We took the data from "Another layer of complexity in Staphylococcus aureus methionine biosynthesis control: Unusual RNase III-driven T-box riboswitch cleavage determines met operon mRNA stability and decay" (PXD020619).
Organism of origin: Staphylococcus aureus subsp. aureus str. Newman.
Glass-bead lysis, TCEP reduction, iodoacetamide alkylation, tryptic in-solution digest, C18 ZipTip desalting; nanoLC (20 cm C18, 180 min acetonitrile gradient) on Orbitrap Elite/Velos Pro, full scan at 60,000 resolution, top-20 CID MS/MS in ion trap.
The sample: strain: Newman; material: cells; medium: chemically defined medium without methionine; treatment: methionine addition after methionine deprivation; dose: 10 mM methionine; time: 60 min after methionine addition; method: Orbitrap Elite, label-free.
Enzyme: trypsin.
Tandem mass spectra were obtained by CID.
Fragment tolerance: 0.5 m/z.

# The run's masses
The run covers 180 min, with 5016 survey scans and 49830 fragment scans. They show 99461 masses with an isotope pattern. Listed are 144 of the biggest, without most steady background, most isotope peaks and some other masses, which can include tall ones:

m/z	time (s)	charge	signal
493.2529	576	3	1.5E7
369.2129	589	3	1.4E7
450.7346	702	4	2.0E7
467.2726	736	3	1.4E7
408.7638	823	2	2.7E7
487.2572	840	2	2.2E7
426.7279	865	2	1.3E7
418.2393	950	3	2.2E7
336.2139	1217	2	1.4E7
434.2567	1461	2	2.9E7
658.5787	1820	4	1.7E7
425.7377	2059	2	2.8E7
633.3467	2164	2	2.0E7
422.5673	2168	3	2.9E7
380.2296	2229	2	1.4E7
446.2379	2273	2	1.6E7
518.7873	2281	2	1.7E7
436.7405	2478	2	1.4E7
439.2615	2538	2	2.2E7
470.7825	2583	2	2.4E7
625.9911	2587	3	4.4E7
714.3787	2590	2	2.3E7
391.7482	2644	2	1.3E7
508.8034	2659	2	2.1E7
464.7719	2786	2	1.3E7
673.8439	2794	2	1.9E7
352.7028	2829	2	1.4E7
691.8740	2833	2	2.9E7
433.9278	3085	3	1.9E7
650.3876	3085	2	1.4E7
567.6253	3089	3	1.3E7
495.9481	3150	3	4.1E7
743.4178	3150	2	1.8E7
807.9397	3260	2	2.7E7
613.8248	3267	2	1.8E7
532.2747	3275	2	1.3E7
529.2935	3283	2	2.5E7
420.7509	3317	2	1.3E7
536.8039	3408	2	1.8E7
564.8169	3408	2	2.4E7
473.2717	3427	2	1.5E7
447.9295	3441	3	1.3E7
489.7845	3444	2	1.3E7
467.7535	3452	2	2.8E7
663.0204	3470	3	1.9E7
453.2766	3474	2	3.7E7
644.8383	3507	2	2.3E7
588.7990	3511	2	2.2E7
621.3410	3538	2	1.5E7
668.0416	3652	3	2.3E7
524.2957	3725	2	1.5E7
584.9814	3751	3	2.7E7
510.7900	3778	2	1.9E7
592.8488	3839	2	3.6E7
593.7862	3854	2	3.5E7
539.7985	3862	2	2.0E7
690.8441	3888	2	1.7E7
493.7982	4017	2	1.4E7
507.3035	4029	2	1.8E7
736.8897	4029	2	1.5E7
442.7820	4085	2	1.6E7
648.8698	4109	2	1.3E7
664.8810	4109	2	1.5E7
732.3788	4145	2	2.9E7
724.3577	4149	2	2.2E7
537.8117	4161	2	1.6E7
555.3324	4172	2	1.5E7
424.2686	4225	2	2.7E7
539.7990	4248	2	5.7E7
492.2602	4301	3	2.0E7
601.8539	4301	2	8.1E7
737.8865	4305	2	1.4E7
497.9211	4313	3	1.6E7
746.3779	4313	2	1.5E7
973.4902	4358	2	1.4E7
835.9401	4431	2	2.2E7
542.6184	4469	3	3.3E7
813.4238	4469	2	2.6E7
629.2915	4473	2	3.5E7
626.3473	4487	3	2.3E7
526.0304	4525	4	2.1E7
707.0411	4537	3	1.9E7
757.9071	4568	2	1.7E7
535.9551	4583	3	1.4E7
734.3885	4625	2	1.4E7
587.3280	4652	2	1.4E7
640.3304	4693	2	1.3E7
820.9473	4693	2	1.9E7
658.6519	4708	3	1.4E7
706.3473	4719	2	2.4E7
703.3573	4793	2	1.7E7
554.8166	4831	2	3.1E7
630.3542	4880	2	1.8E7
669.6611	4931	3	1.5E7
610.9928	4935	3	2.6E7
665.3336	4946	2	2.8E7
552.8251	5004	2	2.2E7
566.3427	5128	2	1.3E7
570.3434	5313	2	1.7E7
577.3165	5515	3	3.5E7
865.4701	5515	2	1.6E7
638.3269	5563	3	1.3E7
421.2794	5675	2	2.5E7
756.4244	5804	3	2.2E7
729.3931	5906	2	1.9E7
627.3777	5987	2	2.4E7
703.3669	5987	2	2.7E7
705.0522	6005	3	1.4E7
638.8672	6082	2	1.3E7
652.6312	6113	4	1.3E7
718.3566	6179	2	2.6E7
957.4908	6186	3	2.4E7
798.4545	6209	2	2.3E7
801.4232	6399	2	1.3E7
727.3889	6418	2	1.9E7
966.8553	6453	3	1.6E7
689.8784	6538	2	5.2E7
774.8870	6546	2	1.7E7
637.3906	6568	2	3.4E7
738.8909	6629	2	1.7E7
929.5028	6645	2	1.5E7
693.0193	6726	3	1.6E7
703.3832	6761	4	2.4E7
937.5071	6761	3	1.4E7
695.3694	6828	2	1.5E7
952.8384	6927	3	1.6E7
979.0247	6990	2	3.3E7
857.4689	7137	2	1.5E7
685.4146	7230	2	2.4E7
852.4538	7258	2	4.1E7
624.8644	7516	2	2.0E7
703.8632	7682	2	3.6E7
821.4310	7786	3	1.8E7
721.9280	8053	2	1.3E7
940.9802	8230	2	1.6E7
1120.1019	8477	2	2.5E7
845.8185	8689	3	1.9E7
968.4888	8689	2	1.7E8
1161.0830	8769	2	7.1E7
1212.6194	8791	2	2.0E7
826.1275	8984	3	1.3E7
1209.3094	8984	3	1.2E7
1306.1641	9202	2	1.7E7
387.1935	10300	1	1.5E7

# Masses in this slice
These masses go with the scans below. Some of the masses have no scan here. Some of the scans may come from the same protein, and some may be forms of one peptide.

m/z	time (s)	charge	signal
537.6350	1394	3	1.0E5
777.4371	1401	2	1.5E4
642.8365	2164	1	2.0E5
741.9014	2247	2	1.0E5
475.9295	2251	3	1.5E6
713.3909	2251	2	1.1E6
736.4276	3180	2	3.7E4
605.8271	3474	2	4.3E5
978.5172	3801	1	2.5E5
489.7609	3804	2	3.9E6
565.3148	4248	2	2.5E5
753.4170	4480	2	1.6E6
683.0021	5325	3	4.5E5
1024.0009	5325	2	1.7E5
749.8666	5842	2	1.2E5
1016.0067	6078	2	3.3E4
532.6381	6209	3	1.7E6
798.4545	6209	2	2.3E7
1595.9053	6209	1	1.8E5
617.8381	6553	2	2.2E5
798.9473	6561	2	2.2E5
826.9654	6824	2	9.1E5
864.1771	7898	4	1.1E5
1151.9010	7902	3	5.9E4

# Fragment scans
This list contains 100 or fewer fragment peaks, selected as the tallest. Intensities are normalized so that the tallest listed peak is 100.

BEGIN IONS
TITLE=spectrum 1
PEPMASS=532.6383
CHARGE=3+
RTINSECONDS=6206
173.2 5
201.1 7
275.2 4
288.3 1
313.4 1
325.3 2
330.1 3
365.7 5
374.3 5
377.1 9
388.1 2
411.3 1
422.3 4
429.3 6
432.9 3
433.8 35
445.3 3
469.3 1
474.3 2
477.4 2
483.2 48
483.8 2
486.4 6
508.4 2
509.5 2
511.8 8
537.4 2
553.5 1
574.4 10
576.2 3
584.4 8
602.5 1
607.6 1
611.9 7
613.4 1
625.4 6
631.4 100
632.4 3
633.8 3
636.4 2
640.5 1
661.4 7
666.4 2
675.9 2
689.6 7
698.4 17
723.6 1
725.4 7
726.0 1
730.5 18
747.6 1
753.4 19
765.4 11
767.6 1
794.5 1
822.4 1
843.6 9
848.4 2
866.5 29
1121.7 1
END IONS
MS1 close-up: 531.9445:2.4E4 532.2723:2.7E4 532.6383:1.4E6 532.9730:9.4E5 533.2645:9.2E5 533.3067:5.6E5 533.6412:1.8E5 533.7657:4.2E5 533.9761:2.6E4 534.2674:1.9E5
Matched peaks:
m/z 173.2: a2
m/z 275.2: y3
m/z 330.1: b3
m/z 365.7: y8^2
m/z 374.3: y4
m/z 377.1: b7^2
m/z 422.3: y9^2
m/z 429.3: b4
m/z 433.8: b8^2
m/z 445.3: y5
m/z 483.2: b9^2
m/z 486.4: y10^2
m/z 511.8: b10^2
m/z 574.4: y6
m/z 584.4: y12^2
m/z 611.9: b12^2
m/z 625.4: b6
m/z 631.4: y7
m/z 632.4: y7 isotope
m/z 633.8: y13^2
m/z 661.4: b13^2
m/z 698.4: y14^2
m/z 730.5: y8
m/z 753.4: b7
m/z 843.6: y9
m/z 848.4: b8-18
m/z 866.5: b8
Putative peptide: TVEVPVQLVGEAVGAK, near certain
Protein: Large ribosomal subunit protein bL25 (rplY, Q99WA2)

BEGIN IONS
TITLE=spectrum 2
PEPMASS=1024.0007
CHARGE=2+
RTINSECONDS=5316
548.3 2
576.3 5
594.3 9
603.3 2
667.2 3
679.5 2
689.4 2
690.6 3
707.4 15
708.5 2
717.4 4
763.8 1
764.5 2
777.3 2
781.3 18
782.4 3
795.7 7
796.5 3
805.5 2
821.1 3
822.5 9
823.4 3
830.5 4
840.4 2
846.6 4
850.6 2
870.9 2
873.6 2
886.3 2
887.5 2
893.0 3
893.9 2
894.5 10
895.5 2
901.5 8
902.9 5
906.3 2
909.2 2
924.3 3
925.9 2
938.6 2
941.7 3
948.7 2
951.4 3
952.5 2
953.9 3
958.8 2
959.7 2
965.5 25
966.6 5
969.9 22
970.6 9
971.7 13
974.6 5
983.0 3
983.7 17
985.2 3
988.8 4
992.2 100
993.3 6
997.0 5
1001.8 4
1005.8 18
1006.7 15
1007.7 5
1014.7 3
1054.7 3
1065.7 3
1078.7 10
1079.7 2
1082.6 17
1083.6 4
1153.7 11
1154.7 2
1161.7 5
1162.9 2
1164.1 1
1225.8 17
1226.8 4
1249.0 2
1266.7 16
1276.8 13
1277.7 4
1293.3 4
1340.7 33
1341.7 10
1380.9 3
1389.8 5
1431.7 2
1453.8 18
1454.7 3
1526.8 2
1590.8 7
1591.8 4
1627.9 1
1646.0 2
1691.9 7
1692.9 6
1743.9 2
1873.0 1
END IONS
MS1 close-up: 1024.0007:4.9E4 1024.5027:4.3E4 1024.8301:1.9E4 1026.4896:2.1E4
Matched peaks:
m/z 576.3: b5-18
m/z 594.3: b5
m/z 667.2: y5
m/z 679.5: a6
m/z 707.4: b6
m/z 708.5: b6 isotope
m/z 781.3: y6
m/z 782.4: y6 isotope
m/z 822.5: b7
m/z 823.4: b7 isotope
m/z 846.6: y14^2
m/z 894.5: y7
m/z 895.5: y7 isotope
m/z 965.5: y8
m/z 966.6: y8 isotope
m/z 1054.7: a9
m/z 1065.7: b9-17
m/z 1078.7: y9
m/z 1079.7: y9 isotope
m/z 1082.6: b9
m/z 1083.6: b9 isotope
m/z 1153.7: b10
m/z 1154.7: b10 isotope
m/z 1225.8: y10
m/z 1226.8: y10 isotope
m/z 1266.7: b11
m/z 1340.7: y11
m/z 1341.7: y11 isotope
m/z 1380.9: b12
m/z 1453.8: y12
m/z 1454.7: y12 isotope
m/z 1590.8: y13
m/z 1591.8: y13 isotope
m/z 1691.9: y14
m/z 1692.9: y14 isotope
m/z 1743.9: b15
Putative peptide: NQITHIDFLAINM(ox)SEER, near certain
Protein: Large ribosomal subunit protein bL25 (rplY, Q99WA2)

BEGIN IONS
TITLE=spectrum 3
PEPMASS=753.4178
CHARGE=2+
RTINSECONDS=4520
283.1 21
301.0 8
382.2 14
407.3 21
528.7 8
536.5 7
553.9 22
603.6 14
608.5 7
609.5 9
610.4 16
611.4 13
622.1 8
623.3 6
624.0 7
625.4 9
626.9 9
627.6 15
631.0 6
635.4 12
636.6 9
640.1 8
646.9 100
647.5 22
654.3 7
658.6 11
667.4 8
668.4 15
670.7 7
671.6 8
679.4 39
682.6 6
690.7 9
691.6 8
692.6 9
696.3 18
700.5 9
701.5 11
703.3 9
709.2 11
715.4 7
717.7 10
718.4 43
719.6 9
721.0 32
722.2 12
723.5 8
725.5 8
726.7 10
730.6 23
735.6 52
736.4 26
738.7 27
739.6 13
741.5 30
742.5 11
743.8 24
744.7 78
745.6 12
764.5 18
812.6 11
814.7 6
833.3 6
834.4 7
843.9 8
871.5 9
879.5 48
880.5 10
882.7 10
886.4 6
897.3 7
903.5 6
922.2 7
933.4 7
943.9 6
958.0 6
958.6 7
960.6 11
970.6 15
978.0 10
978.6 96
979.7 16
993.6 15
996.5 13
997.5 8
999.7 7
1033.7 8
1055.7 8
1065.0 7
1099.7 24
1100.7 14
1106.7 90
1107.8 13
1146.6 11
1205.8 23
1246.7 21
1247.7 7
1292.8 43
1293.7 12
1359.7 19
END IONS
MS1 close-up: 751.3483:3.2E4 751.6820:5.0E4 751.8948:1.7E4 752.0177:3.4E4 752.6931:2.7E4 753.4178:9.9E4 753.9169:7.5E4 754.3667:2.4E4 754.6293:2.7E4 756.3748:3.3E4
Matched peaks:
m/z 283.1: b3-18
m/z 407.3: y3
m/z 536.5: y4
m/z 553.9: y9^2
m/z 603.6: y10^2
m/z 609.5: b6-18
m/z 610.4: b6-17
m/z 627.6: b6
m/z 635.4: y5
m/z 646.9: y11^2
m/z 725.5: b7-17
m/z 744.7: precursor-18^2
m/z 764.5: y6
m/z 871.5: b8
m/z 879.5: y7
m/z 880.5: y7 isotope
m/z 960.6: y8-18
m/z 970.6: b9
m/z 978.6: y8
m/z 979.7: y8 isotope
m/z 1099.7: b10
m/z 1100.7: b10 isotope
m/z 1106.7: y9
m/z 1107.8: y9 isotope
m/z 1205.8: y10
m/z 1246.7: b11
m/z 1247.7: b11 isotope
m/z 1292.8: y11
m/z 1293.7: y11 isotope
m/z 1359.7: b12
Putative peptide: NVSVKVDEVEFIK, near certain
Protein: Large ribosomal subunit protein bL25 (rplY, Q99WA2)

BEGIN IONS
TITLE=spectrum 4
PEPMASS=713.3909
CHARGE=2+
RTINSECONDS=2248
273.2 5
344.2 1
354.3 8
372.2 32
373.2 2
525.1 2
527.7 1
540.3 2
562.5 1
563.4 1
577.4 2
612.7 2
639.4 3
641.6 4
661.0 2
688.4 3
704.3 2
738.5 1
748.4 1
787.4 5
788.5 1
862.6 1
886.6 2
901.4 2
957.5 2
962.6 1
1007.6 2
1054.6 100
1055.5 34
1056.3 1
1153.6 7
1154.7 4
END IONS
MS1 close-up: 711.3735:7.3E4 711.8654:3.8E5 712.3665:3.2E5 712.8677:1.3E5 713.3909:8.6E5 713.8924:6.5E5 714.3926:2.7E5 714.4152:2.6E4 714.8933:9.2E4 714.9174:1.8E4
Matched peaks:
m/z 273.2: b3
m/z 354.3: b4-18
m/z 372.2: b4
m/z 373.2: b4 isotope
m/z 525.1: y5
m/z 540.3: b6
m/z 639.4: b7
m/z 641.6: y12^2
m/z 688.4: y6
m/z 704.3: precursor-18^2
m/z 787.4: y7
m/z 788.5: y7 isotope
m/z 886.6: y8
m/z 1054.6: y10
m/z 1055.5: y10 isotope
m/z 1153.6: y11
m/z 1154.7: y11 isotope
Putative peptide: SGKVPAVVYGYGTK, near certain
Protein: Large ribosomal subunit protein bL25 (rplY, Q99WA2)

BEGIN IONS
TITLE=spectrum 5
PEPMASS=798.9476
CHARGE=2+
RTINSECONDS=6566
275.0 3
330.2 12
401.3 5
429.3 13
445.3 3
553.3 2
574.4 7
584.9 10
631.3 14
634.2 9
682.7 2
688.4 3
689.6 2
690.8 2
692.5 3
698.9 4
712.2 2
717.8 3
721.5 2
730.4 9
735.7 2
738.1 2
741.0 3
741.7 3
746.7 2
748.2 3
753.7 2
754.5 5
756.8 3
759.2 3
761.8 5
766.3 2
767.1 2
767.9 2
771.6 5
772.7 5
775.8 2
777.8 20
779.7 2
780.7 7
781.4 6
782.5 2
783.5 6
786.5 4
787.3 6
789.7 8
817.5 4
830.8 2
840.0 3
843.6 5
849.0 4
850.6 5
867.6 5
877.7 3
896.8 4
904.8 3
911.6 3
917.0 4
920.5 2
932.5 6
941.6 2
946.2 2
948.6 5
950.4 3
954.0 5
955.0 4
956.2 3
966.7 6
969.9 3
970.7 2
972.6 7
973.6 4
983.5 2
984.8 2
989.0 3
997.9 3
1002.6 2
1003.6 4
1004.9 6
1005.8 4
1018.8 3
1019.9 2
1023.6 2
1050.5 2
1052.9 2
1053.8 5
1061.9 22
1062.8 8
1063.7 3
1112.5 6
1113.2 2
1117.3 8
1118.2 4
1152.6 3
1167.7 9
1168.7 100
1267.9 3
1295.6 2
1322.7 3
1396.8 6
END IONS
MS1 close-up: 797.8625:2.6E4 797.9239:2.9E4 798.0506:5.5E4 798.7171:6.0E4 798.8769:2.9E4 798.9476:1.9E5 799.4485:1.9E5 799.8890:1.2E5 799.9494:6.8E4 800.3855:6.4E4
Compared with scan 1, the neutral mass is about 0.99 Da heavier. The peaks in common include scan 1's b4, y5, y6, y7, y8, y9, y12^2 and y13^2.
Matched peaks:
m/z 330.2: b3
m/z 401.3: a4
m/z 429.3: b4
m/z 445.3: y5
m/z 574.4: y6
m/z 584.9: y12^2
m/z 631.3: y7
m/z 634.2: y13^2
m/z 730.4: y8
m/z 754.5: b7
m/z 843.6: y9
m/z 867.6: b8
m/z 948.6: b9-18
m/z 966.7: b9
m/z 972.6: y10
m/z 973.6: y10 isotope
m/z 1023.6: b10
m/z 1152.6: b11
m/z 1168.7: y12
m/z 1267.9: y13
m/z 1322.7: b13
m/z 1396.8: y14
Putative peptide: TVEVPVQ(deam)LVGEAVGAK, near certain
Protein: Large ribosomal subunit protein bL25 (rplY, Q99WA2)

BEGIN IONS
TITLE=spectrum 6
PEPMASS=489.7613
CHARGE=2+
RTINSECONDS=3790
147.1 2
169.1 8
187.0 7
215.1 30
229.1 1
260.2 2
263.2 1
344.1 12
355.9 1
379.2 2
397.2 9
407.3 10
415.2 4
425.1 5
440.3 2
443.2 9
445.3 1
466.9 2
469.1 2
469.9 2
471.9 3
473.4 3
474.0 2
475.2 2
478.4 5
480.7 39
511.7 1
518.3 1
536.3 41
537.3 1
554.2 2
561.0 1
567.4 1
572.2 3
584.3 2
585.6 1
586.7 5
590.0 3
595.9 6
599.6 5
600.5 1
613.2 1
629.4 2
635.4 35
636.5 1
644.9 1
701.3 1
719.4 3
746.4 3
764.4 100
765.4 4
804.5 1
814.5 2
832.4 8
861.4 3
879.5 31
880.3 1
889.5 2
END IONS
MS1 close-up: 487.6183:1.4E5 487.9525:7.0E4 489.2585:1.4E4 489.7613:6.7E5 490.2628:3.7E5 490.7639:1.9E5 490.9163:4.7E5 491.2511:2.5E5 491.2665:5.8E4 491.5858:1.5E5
Relative to scan 3, this peptide measures about 527.31 Da lighter. Recurring here: that scan's y3, y4, y5, y6 and y7. Moved by the same mass: that scan's b8 to 344.1 (b3 here), b9 to 443.2 (b4 here), b10 to 572.2 (b5 here), b11 to 719.4 (b6 here), b12 to 832.4 (b7 here).
Matched peaks:
m/z 187.0: a2
m/z 215.1: b2
m/z 260.2: y2
m/z 344.1: b3
m/z 407.3: y3
m/z 415.2: a4
m/z 425.1: b4-18
m/z 440.3: y7^2
m/z 443.2: b4
m/z 480.7: precursor-18^2
m/z 536.3: y4
m/z 537.3: y4 isotope
m/z 572.2: b5
m/z 635.4: y5
m/z 636.5: y5 isotope
m/z 719.4: b6
m/z 746.4: y6-18
m/z 764.4: y6
m/z 765.4: y6 isotope
m/z 832.4: b7
m/z 861.4: y7-18
m/z 879.5: y7
m/z 880.3: y7 isotope
Putative peptide: VDEVEFIK, near certain
Protein: Large ribosomal subunit protein bL25 (rplY, Q99WA2)

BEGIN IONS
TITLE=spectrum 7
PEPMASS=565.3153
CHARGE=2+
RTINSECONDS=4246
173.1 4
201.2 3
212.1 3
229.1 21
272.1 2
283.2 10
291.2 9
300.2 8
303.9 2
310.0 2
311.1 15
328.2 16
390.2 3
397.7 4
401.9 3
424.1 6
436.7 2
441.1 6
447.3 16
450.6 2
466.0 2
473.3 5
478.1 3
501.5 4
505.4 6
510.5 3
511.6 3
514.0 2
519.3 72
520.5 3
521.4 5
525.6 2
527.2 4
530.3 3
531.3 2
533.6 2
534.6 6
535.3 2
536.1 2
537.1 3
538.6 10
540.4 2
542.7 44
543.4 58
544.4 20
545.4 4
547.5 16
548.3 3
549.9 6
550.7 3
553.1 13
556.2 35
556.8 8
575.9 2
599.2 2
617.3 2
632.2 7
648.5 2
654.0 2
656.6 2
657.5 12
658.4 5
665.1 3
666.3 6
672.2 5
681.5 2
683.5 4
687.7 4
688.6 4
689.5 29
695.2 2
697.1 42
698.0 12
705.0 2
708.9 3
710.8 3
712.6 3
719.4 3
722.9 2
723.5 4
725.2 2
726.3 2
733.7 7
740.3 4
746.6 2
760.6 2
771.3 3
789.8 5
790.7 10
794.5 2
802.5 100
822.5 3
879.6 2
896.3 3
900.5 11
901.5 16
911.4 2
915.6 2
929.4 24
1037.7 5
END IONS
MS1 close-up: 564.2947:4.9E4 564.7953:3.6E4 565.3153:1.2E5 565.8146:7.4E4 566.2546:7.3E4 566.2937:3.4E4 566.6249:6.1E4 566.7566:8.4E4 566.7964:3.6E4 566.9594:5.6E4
Matched peaks: no ion series assigned
Putative peptide: unidentified

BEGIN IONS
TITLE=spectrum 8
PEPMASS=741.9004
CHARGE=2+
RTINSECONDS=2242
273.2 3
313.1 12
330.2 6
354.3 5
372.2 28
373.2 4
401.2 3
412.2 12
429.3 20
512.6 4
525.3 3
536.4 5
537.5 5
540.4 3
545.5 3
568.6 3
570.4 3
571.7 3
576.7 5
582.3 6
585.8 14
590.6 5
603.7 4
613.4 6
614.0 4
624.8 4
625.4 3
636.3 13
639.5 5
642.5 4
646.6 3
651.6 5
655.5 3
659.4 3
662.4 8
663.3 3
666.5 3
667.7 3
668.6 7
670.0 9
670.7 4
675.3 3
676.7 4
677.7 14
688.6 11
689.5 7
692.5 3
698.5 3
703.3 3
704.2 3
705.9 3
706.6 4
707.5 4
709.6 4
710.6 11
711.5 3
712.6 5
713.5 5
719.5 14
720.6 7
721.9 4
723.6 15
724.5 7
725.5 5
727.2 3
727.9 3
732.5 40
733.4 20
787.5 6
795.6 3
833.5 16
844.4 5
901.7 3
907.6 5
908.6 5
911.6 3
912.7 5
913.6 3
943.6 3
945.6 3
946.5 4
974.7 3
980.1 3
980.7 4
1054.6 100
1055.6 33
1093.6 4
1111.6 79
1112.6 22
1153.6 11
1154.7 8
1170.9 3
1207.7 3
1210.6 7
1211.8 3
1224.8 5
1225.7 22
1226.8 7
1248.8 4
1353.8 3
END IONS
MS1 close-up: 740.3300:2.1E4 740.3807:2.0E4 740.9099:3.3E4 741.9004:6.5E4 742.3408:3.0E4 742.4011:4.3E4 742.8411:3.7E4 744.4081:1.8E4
Matched peaks: no ion series assigned
Putative peptide: not identified

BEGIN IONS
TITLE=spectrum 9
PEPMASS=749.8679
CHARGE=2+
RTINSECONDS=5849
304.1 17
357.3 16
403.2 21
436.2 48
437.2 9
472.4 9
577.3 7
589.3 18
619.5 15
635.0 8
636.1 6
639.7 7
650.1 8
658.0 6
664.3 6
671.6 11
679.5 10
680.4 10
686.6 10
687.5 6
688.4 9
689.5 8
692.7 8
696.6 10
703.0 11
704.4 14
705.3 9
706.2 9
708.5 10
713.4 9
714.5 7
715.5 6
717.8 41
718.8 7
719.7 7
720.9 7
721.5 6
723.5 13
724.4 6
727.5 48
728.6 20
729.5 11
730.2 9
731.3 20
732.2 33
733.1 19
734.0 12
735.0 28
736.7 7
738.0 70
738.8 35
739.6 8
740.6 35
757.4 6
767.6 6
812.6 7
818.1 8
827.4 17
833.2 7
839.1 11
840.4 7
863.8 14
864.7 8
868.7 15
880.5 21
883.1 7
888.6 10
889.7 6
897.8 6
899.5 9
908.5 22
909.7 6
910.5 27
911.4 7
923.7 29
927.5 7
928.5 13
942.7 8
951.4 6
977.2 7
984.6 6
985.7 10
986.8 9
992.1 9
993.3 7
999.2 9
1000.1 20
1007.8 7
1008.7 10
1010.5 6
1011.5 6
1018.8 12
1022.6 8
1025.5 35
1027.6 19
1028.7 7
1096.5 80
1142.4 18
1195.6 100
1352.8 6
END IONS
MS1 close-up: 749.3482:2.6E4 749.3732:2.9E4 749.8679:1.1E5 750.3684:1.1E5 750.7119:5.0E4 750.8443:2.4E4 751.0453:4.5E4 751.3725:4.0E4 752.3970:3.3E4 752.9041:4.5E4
Matched peaks:
m/z 304.1: b2
m/z 357.3: y3
m/z 403.2: b3
m/z 472.4: y4
m/z 589.3: b5
m/z 619.5: y5
m/z 740.6: precursor-18^2
m/z 880.5: b7
m/z 910.5: y7
m/z 911.4: y7 isotope
m/z 1010.5: b8-17
m/z 1025.5: y8
m/z 1096.5: y9
m/z 1142.4: b9
m/z 1195.6: y10
Putative peptide: (cam)-VM(ox)VADYQFDPLK, very likely
Protein: Large ribosomal subunit protein bL25 (rplY, Q99WA2)

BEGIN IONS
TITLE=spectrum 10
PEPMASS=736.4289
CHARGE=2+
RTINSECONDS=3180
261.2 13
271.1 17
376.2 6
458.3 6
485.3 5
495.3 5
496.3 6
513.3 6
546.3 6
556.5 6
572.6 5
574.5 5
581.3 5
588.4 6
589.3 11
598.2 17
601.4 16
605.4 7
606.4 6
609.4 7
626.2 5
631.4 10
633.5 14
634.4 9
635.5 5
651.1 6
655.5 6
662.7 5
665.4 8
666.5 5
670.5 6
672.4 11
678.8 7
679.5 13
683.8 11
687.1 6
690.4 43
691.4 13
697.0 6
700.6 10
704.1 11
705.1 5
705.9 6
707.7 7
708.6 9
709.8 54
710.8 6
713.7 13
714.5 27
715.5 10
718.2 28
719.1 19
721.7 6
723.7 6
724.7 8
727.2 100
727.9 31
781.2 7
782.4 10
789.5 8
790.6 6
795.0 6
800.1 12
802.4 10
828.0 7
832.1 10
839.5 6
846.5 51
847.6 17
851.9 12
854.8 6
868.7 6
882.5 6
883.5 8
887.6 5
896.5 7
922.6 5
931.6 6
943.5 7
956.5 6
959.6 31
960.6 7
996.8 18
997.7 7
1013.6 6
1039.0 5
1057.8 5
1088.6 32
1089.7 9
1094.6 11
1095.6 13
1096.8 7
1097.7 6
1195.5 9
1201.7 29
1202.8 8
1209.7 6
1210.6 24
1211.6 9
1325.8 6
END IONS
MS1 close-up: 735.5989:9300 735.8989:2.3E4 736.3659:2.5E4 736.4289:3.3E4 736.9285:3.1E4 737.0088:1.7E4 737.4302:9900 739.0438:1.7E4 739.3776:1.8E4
Matched peaks:
m/z 271.1: b3
m/z 485.3: a5
m/z 495.3: b5-18
m/z 496.3: b5-17
m/z 513.3: b5
m/z 546.3: y4
m/z 601.4: y11^2
m/z 609.4: b6-17
m/z 633.5: y5
m/z 665.4: b7-18
m/z 672.4: y6-18
m/z 679.5: y13^2
m/z 690.4: y6
m/z 691.4: y6 isotope
m/z 727.2: precursor-18^2
m/z 782.4: b8
m/z 789.5: y7
m/z 839.5: b9
m/z 846.5: y8
m/z 847.6: y8 isotope
m/z 959.6: y9
m/z 960.6: y9 isotope
m/z 1088.6: y10
m/z 1089.7: y10 isotope
m/z 1094.6: b11-17
m/z 1201.7: y11
m/z 1202.8: y11 isotope
m/z 1325.8: b13
Putative peptide: NGVIELGVGSK(cam)TIK, very likely
Protein: Large ribosomal subunit protein bL25 (rplY, Q99WA2)

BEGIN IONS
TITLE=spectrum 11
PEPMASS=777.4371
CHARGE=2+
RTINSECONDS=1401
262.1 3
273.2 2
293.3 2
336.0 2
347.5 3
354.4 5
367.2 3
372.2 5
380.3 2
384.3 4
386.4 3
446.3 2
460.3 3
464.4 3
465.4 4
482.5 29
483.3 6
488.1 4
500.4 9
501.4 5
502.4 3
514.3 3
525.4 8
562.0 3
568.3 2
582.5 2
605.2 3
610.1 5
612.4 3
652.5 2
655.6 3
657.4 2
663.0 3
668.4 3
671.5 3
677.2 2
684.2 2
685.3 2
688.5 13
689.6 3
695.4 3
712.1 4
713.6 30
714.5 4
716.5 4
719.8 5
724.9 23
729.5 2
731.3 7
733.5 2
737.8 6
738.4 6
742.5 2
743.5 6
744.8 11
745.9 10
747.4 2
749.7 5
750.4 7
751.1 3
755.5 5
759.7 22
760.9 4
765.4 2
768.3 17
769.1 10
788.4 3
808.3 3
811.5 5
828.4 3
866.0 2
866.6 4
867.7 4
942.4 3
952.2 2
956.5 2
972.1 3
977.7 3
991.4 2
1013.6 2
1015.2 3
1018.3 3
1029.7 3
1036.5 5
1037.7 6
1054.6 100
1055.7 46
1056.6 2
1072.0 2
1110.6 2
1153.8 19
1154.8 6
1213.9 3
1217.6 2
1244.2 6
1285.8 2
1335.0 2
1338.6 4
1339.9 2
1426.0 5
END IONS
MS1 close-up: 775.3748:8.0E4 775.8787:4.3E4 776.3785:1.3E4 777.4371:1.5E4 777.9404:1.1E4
Relative to scan 4, the neutral mass is about 128.09 Da heavier. Shared peaks include that scan's y5, y6, y10 and y11. Shifted by that mass: scan 4's b4 to 500.4 (b5 here).
Matched peaks:
m/z 273.2: b3
m/z 384.3: b4-17
m/z 482.5: b5-18
m/z 483.3: b5-18 isotope
m/z 500.4: b5
m/z 525.4: y5
m/z 671.5: y6-17
m/z 688.5: y6
m/z 689.6: y6 isotope
m/z 713.6: y14^2
m/z 749.7: b8-18
m/z 768.3: precursor-18^2
m/z 866.6: b9
m/z 1029.7: b10
m/z 1037.7: y10-17
m/z 1054.6: y10
m/z 1055.7: y10 isotope
m/z 1153.8: y11
m/z 1154.8: y11 isotope
Putative peptide: KSGKVPAVVYGYGTK, near certain
Protein: Large ribosomal subunit protein bL25 (rplY, Q99WA2)

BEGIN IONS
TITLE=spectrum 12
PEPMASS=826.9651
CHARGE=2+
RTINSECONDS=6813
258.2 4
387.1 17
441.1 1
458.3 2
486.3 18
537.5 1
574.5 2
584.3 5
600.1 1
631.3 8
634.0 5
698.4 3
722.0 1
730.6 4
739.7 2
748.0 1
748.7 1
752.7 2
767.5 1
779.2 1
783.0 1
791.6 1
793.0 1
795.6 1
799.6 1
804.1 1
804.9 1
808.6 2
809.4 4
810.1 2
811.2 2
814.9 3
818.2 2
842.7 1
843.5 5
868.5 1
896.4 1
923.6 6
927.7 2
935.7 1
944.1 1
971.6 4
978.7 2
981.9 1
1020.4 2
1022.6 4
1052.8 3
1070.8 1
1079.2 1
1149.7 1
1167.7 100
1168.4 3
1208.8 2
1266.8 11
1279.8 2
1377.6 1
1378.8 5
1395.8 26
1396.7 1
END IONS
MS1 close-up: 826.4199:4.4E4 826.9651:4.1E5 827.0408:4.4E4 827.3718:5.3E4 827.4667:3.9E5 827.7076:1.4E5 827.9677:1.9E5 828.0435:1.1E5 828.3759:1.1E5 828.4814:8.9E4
Against scan 1, the neutral mass is about 57.02 Da heavier. Shared peaks include scan 1's y6, y7, y8, y9, y12^2, y13^2 and y14^2. Shifted by that mass: that scan's b3 to 387.1, b4 to 486.3, b8 to 923.6.
Matched peaks:
m/z 387.1: b3
m/z 458.3: a4
m/z 486.3: b4
m/z 574.5: y6
m/z 584.3: y12^2
m/z 631.3: y7
m/z 634.0: y13^2
m/z 698.4: y14^2
m/z 730.6: y8
m/z 843.5: y9
m/z 923.6: b8
m/z 971.6: y10
m/z 1022.6: b9
m/z 1052.8: y11-18
m/z 1167.7: y12
m/z 1266.8: y13
m/z 1279.8: b12
m/z 1395.8: y14
m/z 1396.7: y14 isotope
Putative peptide: (cam)-TVEVPVQLVGEAVGAK, very likely
Protein: Large ribosomal subunit protein bL25 (rplY, Q99WA2)

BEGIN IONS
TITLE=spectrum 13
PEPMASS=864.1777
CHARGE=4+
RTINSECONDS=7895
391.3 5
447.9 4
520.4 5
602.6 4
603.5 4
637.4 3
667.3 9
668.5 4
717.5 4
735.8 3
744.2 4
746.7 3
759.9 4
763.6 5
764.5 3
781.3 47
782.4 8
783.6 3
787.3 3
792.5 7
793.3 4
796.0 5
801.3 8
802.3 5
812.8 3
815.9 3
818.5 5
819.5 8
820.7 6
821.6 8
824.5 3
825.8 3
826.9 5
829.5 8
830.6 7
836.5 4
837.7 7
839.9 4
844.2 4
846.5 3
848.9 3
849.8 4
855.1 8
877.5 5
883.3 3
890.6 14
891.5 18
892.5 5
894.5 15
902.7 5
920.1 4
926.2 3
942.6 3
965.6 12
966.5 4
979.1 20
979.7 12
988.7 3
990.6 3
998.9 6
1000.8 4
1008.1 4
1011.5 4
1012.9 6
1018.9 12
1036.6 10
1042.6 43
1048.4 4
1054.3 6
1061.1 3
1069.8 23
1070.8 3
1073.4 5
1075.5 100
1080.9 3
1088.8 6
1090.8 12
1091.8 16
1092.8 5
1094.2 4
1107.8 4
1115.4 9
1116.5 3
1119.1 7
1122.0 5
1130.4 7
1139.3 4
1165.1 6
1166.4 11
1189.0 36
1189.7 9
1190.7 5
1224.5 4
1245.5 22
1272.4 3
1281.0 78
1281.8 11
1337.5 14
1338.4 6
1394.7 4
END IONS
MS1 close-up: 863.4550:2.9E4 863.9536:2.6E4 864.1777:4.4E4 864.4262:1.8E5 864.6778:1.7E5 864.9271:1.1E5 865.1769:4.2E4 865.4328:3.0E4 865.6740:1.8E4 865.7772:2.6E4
Relative to scan 2, this peptide measures about 1406.69 Da heavier. Shared peaks include scan 2's y5, y6, y7, y8 and y14^2.
Matched peaks:
m/z 520.4: y4
m/z 667.3: y5
m/z 668.5: y5 isotope
m/z 781.3: y6
m/z 782.4: y6 isotope
m/z 846.5: y14^2
m/z 894.5: y7
m/z 965.6: y8
m/z 966.5: y8 isotope
m/z 979.1: b25^3
m/z 1018.9: y25^3
m/z 1042.6: y26^3
m/z 1075.5: y27^3
m/z 1115.4: b19^2
m/z 1166.4: b10
m/z 1189.0: b20^2
m/z 1245.5: b21^2
m/z 1281.0: b22^2
m/z 1337.5: b23^2
Putative peptide: VMVADYQFDPLKNQITHIDFLAINM(ox)SEER, near certain
Protein: Large ribosomal subunit protein bL25 (rplY, Q99WA2)

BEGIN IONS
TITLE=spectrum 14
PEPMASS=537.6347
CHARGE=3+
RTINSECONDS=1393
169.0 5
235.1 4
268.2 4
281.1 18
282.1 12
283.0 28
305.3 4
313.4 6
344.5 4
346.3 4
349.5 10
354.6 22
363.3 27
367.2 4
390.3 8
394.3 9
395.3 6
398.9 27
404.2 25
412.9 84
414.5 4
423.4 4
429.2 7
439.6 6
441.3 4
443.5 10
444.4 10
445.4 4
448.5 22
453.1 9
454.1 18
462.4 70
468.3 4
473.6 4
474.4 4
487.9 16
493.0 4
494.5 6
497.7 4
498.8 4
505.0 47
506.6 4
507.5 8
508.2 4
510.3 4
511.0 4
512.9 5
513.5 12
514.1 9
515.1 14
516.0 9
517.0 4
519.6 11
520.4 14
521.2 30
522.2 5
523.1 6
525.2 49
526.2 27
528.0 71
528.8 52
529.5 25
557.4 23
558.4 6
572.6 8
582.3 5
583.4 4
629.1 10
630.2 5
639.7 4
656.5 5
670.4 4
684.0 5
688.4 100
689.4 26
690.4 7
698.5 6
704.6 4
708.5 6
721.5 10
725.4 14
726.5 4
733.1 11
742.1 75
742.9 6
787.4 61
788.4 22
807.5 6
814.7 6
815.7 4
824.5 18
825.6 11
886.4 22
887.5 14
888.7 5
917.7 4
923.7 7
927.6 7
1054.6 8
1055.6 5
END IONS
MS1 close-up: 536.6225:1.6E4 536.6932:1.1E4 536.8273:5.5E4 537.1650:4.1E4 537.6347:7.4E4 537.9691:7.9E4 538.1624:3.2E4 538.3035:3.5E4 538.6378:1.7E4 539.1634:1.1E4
Relative to scan 11, the neutral mass is about 57.02 Da heavier. Shared peaks include scan 11's y5, y6 and y10. Shifted by that mass, divided by the ion's charge: that scan's b5 to 557.4, b9 to 923.7, y14^2 to 742.1.
Matched peaks:
m/z 305.3: y3
m/z 363.3: b7^2
m/z 394.3: y7^2
m/z 412.9: b8^2
m/z 462.4: b9^2
m/z 468.3: y4
m/z 525.2: y5
m/z 528.0: y10^2
m/z 557.4: b5
m/z 558.4: b5 isotope
m/z 572.6: b11^2
m/z 688.4: y6
m/z 689.4: y6 isotope
m/z 698.5: y13^2
m/z 725.4: b7
m/z 726.5: b7 isotope
m/z 733.1: b14^2 or y14-18^2
m/z 742.1: y14^2
m/z 787.4: y7
m/z 788.4: y7 isotope
m/z 824.5: b8
m/z 825.6: b8 isotope
m/z 886.4: y8
m/z 887.5: y8 isotope
m/z 923.7: b9
m/z 1054.6: y10
m/z 1055.6: y10 isotope
Putative peptide: KSGK(cam)VPAVVYGYGTK, likely
Protein: Large ribosomal subunit protein bL25 (rplY, Q99WA2), if the peptide is right

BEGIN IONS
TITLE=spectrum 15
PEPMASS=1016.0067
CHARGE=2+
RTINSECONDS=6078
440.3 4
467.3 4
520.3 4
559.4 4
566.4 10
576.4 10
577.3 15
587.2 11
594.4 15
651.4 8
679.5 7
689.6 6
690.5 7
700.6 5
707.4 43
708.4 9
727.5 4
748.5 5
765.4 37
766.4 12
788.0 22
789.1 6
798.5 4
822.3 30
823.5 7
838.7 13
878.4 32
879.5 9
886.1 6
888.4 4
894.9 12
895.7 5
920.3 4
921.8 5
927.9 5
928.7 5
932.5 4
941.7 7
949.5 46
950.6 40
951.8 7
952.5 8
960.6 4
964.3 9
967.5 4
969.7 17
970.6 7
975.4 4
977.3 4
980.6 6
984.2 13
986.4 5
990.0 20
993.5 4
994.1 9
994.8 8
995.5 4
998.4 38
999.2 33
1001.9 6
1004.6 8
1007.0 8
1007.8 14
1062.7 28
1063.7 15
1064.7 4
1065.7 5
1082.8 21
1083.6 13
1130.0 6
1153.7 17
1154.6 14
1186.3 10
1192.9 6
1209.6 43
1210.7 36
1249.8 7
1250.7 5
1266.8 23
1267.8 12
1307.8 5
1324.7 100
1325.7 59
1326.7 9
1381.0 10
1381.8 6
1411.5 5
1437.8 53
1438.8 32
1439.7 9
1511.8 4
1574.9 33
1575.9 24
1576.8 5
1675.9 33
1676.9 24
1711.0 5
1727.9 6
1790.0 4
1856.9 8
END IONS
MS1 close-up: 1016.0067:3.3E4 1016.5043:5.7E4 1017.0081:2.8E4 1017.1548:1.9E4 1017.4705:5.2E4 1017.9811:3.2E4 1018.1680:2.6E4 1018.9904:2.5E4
Compared with scan 2, the neutral mass is about 15.99 Da lighter. The peaks in common include that scan's b5, b6, b7, b9, b10 and b11. Shifted by that mass: scan 2's b15 to 1727.9, y5 to 651.4, y6 to 765.4, y7 to 878.4, y8 to 949.5.
Matched peaks:
m/z 440.3: b4-17
m/z 520.3: y4
m/z 566.4: a5
m/z 576.4: b5-18
m/z 577.3: b5-17
m/z 594.4: b5
m/z 651.4: y5
m/z 679.5: a6
m/z 689.6: b6-18
m/z 690.5: b6-17
m/z 707.4: b6
m/z 708.4: b6 isotope
m/z 748.5: y6-17
m/z 765.4: y6
m/z 766.4: y6 isotope
m/z 788.0: y13^2
m/z 822.3: b7
m/z 823.5: b7 isotope
m/z 838.7: y14^2
m/z 878.4: y7
m/z 879.5: y7 isotope
m/z 886.1: y15-18^2
m/z 932.5: y8-17
m/z 941.7: a8
m/z 949.5: y8
m/z 952.5: b8-17
m/z 969.7: b8
m/z 970.6: b8 isotope
m/z 1007.0: precursor-18^2
m/z 1062.7: y9
m/z 1063.7: y9 isotope
m/z 1065.7: b9-17
m/z 1082.8: b9
m/z 1083.6: b9 isotope
m/z 1153.7: b10
m/z 1154.6: b10 isotope
m/z 1209.6: y10
m/z 1210.7: y10 isotope
m/z 1249.8: b11-17
m/z 1250.7: b11-17 isotope
m/z 1266.8: b11
m/z 1267.8: b11 isotope
m/z 1307.8: y11-17
m/z 1324.7: y11
m/z 1325.7: y11 isotope
m/z 1437.8: y12
m/z 1438.8: y12 isotope
m/z 1511.8: b13
m/z 1574.9: y13
m/z 1575.9: y13 isotope
m/z 1675.9: y14
m/z 1676.9: y14 isotope
m/z 1711.0: b15-17
m/z 1727.9: b15
m/z 1856.9: b16
Putative peptide: NQITHIDFLAINMSEER, near certain
Protein: Large ribosomal subunit protein bL25 (rplY, Q99WA2)

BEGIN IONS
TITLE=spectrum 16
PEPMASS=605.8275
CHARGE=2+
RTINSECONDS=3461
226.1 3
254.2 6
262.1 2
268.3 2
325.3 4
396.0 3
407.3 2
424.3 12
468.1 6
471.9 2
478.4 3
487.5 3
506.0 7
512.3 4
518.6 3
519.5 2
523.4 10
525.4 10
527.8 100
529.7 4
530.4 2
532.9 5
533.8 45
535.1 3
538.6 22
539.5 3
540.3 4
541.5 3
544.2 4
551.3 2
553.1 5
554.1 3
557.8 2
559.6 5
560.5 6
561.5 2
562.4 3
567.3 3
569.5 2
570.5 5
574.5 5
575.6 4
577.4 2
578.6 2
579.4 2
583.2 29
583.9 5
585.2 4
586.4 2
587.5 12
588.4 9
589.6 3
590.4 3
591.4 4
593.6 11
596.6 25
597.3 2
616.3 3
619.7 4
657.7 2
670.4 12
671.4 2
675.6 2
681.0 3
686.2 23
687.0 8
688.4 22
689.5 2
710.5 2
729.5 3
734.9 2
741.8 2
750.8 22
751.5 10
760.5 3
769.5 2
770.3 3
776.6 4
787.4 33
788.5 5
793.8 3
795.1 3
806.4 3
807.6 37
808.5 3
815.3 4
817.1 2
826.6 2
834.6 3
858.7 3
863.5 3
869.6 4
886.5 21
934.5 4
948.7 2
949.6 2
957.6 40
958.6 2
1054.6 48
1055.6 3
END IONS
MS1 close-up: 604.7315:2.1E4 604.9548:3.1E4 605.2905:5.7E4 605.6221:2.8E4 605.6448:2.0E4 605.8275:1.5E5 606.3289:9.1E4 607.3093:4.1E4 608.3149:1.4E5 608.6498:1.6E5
Relative to scan 4, the neutral mass is about 215.13 Da lighter. The peaks in common include that scan's y5, y6, y7, y8 and y10. Moved by the same mass: that scan's b6 to 325.3 (b3 here), b7 to 424.3 (b4 here).
Matched peaks:
m/z 254.2: b2
m/z 325.3: b3
m/z 424.3: b4
m/z 523.4: b5
m/z 525.4: y5
m/z 527.8: y10^2
m/z 670.4: y6-18
m/z 688.4: y6
m/z 689.5: y6 isotope
m/z 769.5: y7-18
m/z 787.4: y7
m/z 788.5: y7 isotope
m/z 886.5: y8
m/z 957.6: y9
m/z 958.6: y9 isotope
m/z 1054.6: y10
m/z 1055.6: y10 isotope
Putative peptide: (cam)-VPAVVYGYGTK, likely
Protein: Large ribosomal subunit protein bL25 (rplY, Q99WA2), if the peptide is right

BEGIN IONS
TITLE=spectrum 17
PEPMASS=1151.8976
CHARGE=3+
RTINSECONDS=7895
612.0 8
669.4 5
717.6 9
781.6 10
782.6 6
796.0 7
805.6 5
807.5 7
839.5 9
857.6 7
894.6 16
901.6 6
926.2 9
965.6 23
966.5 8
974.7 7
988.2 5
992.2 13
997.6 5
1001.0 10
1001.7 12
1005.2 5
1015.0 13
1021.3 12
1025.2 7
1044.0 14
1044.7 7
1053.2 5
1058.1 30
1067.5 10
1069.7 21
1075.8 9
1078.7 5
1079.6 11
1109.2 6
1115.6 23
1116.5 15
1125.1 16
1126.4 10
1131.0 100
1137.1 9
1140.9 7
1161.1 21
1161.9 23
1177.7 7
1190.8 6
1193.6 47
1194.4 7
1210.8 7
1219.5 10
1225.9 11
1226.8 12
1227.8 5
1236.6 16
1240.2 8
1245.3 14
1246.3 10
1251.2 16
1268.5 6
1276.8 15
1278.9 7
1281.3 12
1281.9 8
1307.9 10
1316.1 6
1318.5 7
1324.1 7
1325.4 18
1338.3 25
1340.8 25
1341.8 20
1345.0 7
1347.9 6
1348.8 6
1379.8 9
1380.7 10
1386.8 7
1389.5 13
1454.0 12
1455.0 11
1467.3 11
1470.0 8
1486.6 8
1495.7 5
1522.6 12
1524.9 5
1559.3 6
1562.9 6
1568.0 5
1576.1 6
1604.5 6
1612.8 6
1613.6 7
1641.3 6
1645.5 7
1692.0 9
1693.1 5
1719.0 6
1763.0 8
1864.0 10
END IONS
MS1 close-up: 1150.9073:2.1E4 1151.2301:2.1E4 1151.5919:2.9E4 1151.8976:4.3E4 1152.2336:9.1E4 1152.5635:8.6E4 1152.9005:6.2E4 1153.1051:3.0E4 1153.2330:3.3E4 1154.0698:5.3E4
Same neutral mass as scan 13, at another charge and at about the same time. The peaks in common include that scan's b21^2, y6, y7 and y8.
Matched peaks:
m/z 781.6: y6
m/z 782.6: y6 isotope
m/z 807.5: b7
m/z 894.6: y7
m/z 926.2: y23^3
m/z 965.6: y8
m/z 966.5: y8 isotope
m/z 992.2: b17-18^2
m/z 1069.7: b9
m/z 1078.7: y9
m/z 1193.6: y20^2
m/z 1225.9: y10
m/z 1245.3: b21^2
m/z 1340.8: y11
m/z 1341.8: y11 isotope
m/z 1454.0: y12
m/z 1455.0: y12 isotope
m/z 1470.0: y24^2
m/z 1562.9: y26^2
m/z 1576.1: b27^2
m/z 1692.0: y14
m/z 1693.1: y14 isotope
m/z 1763.0: b15
m/z 1864.0: b16
Putative peptide: VMVADYQFDPLKNQITHIDFLAINM(ox)SEER, near certain
Protein: Large ribosomal subunit protein bL25 (rplY, Q99WA2)

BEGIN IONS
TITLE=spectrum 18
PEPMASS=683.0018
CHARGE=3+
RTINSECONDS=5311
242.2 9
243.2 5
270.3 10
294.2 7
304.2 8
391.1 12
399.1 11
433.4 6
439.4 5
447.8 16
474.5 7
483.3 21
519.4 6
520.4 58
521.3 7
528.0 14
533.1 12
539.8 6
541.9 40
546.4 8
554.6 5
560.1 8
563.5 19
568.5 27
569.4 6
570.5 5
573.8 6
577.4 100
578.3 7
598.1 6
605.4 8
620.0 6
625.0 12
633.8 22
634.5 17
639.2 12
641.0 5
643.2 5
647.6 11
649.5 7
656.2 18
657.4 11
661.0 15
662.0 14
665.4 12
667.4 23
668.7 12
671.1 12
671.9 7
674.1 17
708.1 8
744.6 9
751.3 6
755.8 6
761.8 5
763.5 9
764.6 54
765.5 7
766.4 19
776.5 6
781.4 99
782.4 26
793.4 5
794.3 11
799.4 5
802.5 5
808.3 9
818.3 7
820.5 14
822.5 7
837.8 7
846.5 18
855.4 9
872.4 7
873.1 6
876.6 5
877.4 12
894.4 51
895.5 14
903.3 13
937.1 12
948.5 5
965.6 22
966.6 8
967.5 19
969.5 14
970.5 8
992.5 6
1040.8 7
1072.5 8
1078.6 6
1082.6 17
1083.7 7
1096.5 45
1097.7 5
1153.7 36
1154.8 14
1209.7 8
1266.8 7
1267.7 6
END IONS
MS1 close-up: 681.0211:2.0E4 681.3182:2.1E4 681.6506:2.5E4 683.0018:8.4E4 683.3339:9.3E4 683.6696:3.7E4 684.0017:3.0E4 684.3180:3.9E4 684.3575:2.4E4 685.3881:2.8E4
The same neutral mass as scan 2, in a different charge state and at about the same time. The peaks in common include that scan's b10, b11, y5, y6, y7, y8, y9 and y14^2.
Matched peaks:
m/z 304.2: y2
m/z 433.4: y3
m/z 439.4: b4-18
m/z 447.8: y7^2
m/z 483.3: y8^2
m/z 520.4: y4
m/z 521.3: y4 isotope
m/z 539.8: y9^2
m/z 541.9: b9^2
m/z 568.5: b10-18^2
m/z 577.4: b10^2
m/z 625.0: b11-18^2
m/z 633.8: b11^2
m/z 667.4: y5
m/z 671.1: y11^2
m/z 764.6: b13^2
m/z 781.4: y6
m/z 782.4: y6 isotope
m/z 808.3: b14^2
m/z 822.5: b7
m/z 846.5: y14^2
m/z 872.4: b15^2
m/z 877.4: y7-17
m/z 894.4: y7
m/z 895.5: y7 isotope
m/z 903.3: y15^2
m/z 937.1: b16^2
m/z 948.5: y8-17
m/z 965.6: y8
m/z 966.6: y8 isotope
m/z 967.5: y16^2
m/z 969.5: b8
m/z 970.5: b8 isotope
m/z 1078.6: y9
m/z 1082.6: b9
m/z 1083.7: b9 isotope
m/z 1153.7: b10
m/z 1154.8: b10 isotope
m/z 1266.8: b11
m/z 1267.7: b11 isotope
Putative peptide: NQITHIDFLAINM(ox)SEER, near certain
Protein: Large ribosomal subunit protein bL25 (rplY, Q99WA2)

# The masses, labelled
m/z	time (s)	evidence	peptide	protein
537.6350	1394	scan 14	KSGK(cam)VPAVVYGYGTK (uncertain)	rplY, if the peptide is right
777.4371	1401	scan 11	KSGKVPAVVYGYGTK	rplY
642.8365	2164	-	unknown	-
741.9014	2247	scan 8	unknown	-
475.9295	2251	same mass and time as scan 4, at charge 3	SGKVPAVVYGYGTK	rplY
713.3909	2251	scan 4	SGKVPAVVYGYGTK	rplY
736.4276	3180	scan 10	NGVIELGVGSK(cam)TIK	rplY
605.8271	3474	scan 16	(cam)-VPAVVYGYGTK (uncertain)	rplY, if the peptide is right
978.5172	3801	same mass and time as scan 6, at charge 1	VDEVEFIK	rplY
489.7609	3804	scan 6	VDEVEFIK	rplY
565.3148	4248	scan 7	unknown	-
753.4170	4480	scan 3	NVSVKVDEVEFIK	rplY
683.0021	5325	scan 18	NQITHIDFLAINM(ox)SEER	rplY
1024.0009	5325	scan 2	NQITHIDFLAINM(ox)SEER	rplY
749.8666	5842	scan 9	(cam)-VM(ox)VADYQFDPLK	rplY
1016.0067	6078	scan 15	NQITHIDFLAINMSEER	rplY
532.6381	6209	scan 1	TVEVPVQLVGEAVGAK	rplY
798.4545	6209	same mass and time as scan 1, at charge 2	TVEVPVQLVGEAVGAK	rplY
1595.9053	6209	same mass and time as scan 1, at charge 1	TVEVPVQLVGEAVGAK	rplY
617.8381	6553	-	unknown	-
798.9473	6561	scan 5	TVEVPVQ(deam)LVGEAVGAK	rplY
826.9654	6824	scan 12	(cam)-TVEVPVQLVGEAVGAK	rplY
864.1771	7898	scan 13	VMVADYQFDPLKNQITHIDFLAINM(ox)SEER	rplY
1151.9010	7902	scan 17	VMVADYQFDPLKNQITHIDFLAINM(ox)SEER	rplY

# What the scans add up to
- Scans 1, 2, 3, 4, 5, 6, 9, 10, 11, 12, 13, 15, 17 and 18: 9 peptides of Large ribosomal subunit protein bL25 (rplY, Q99WA2). These scans cover residues 23-50 and 58-116 of its 217 residues. Scans 14 and 16 may belong here too.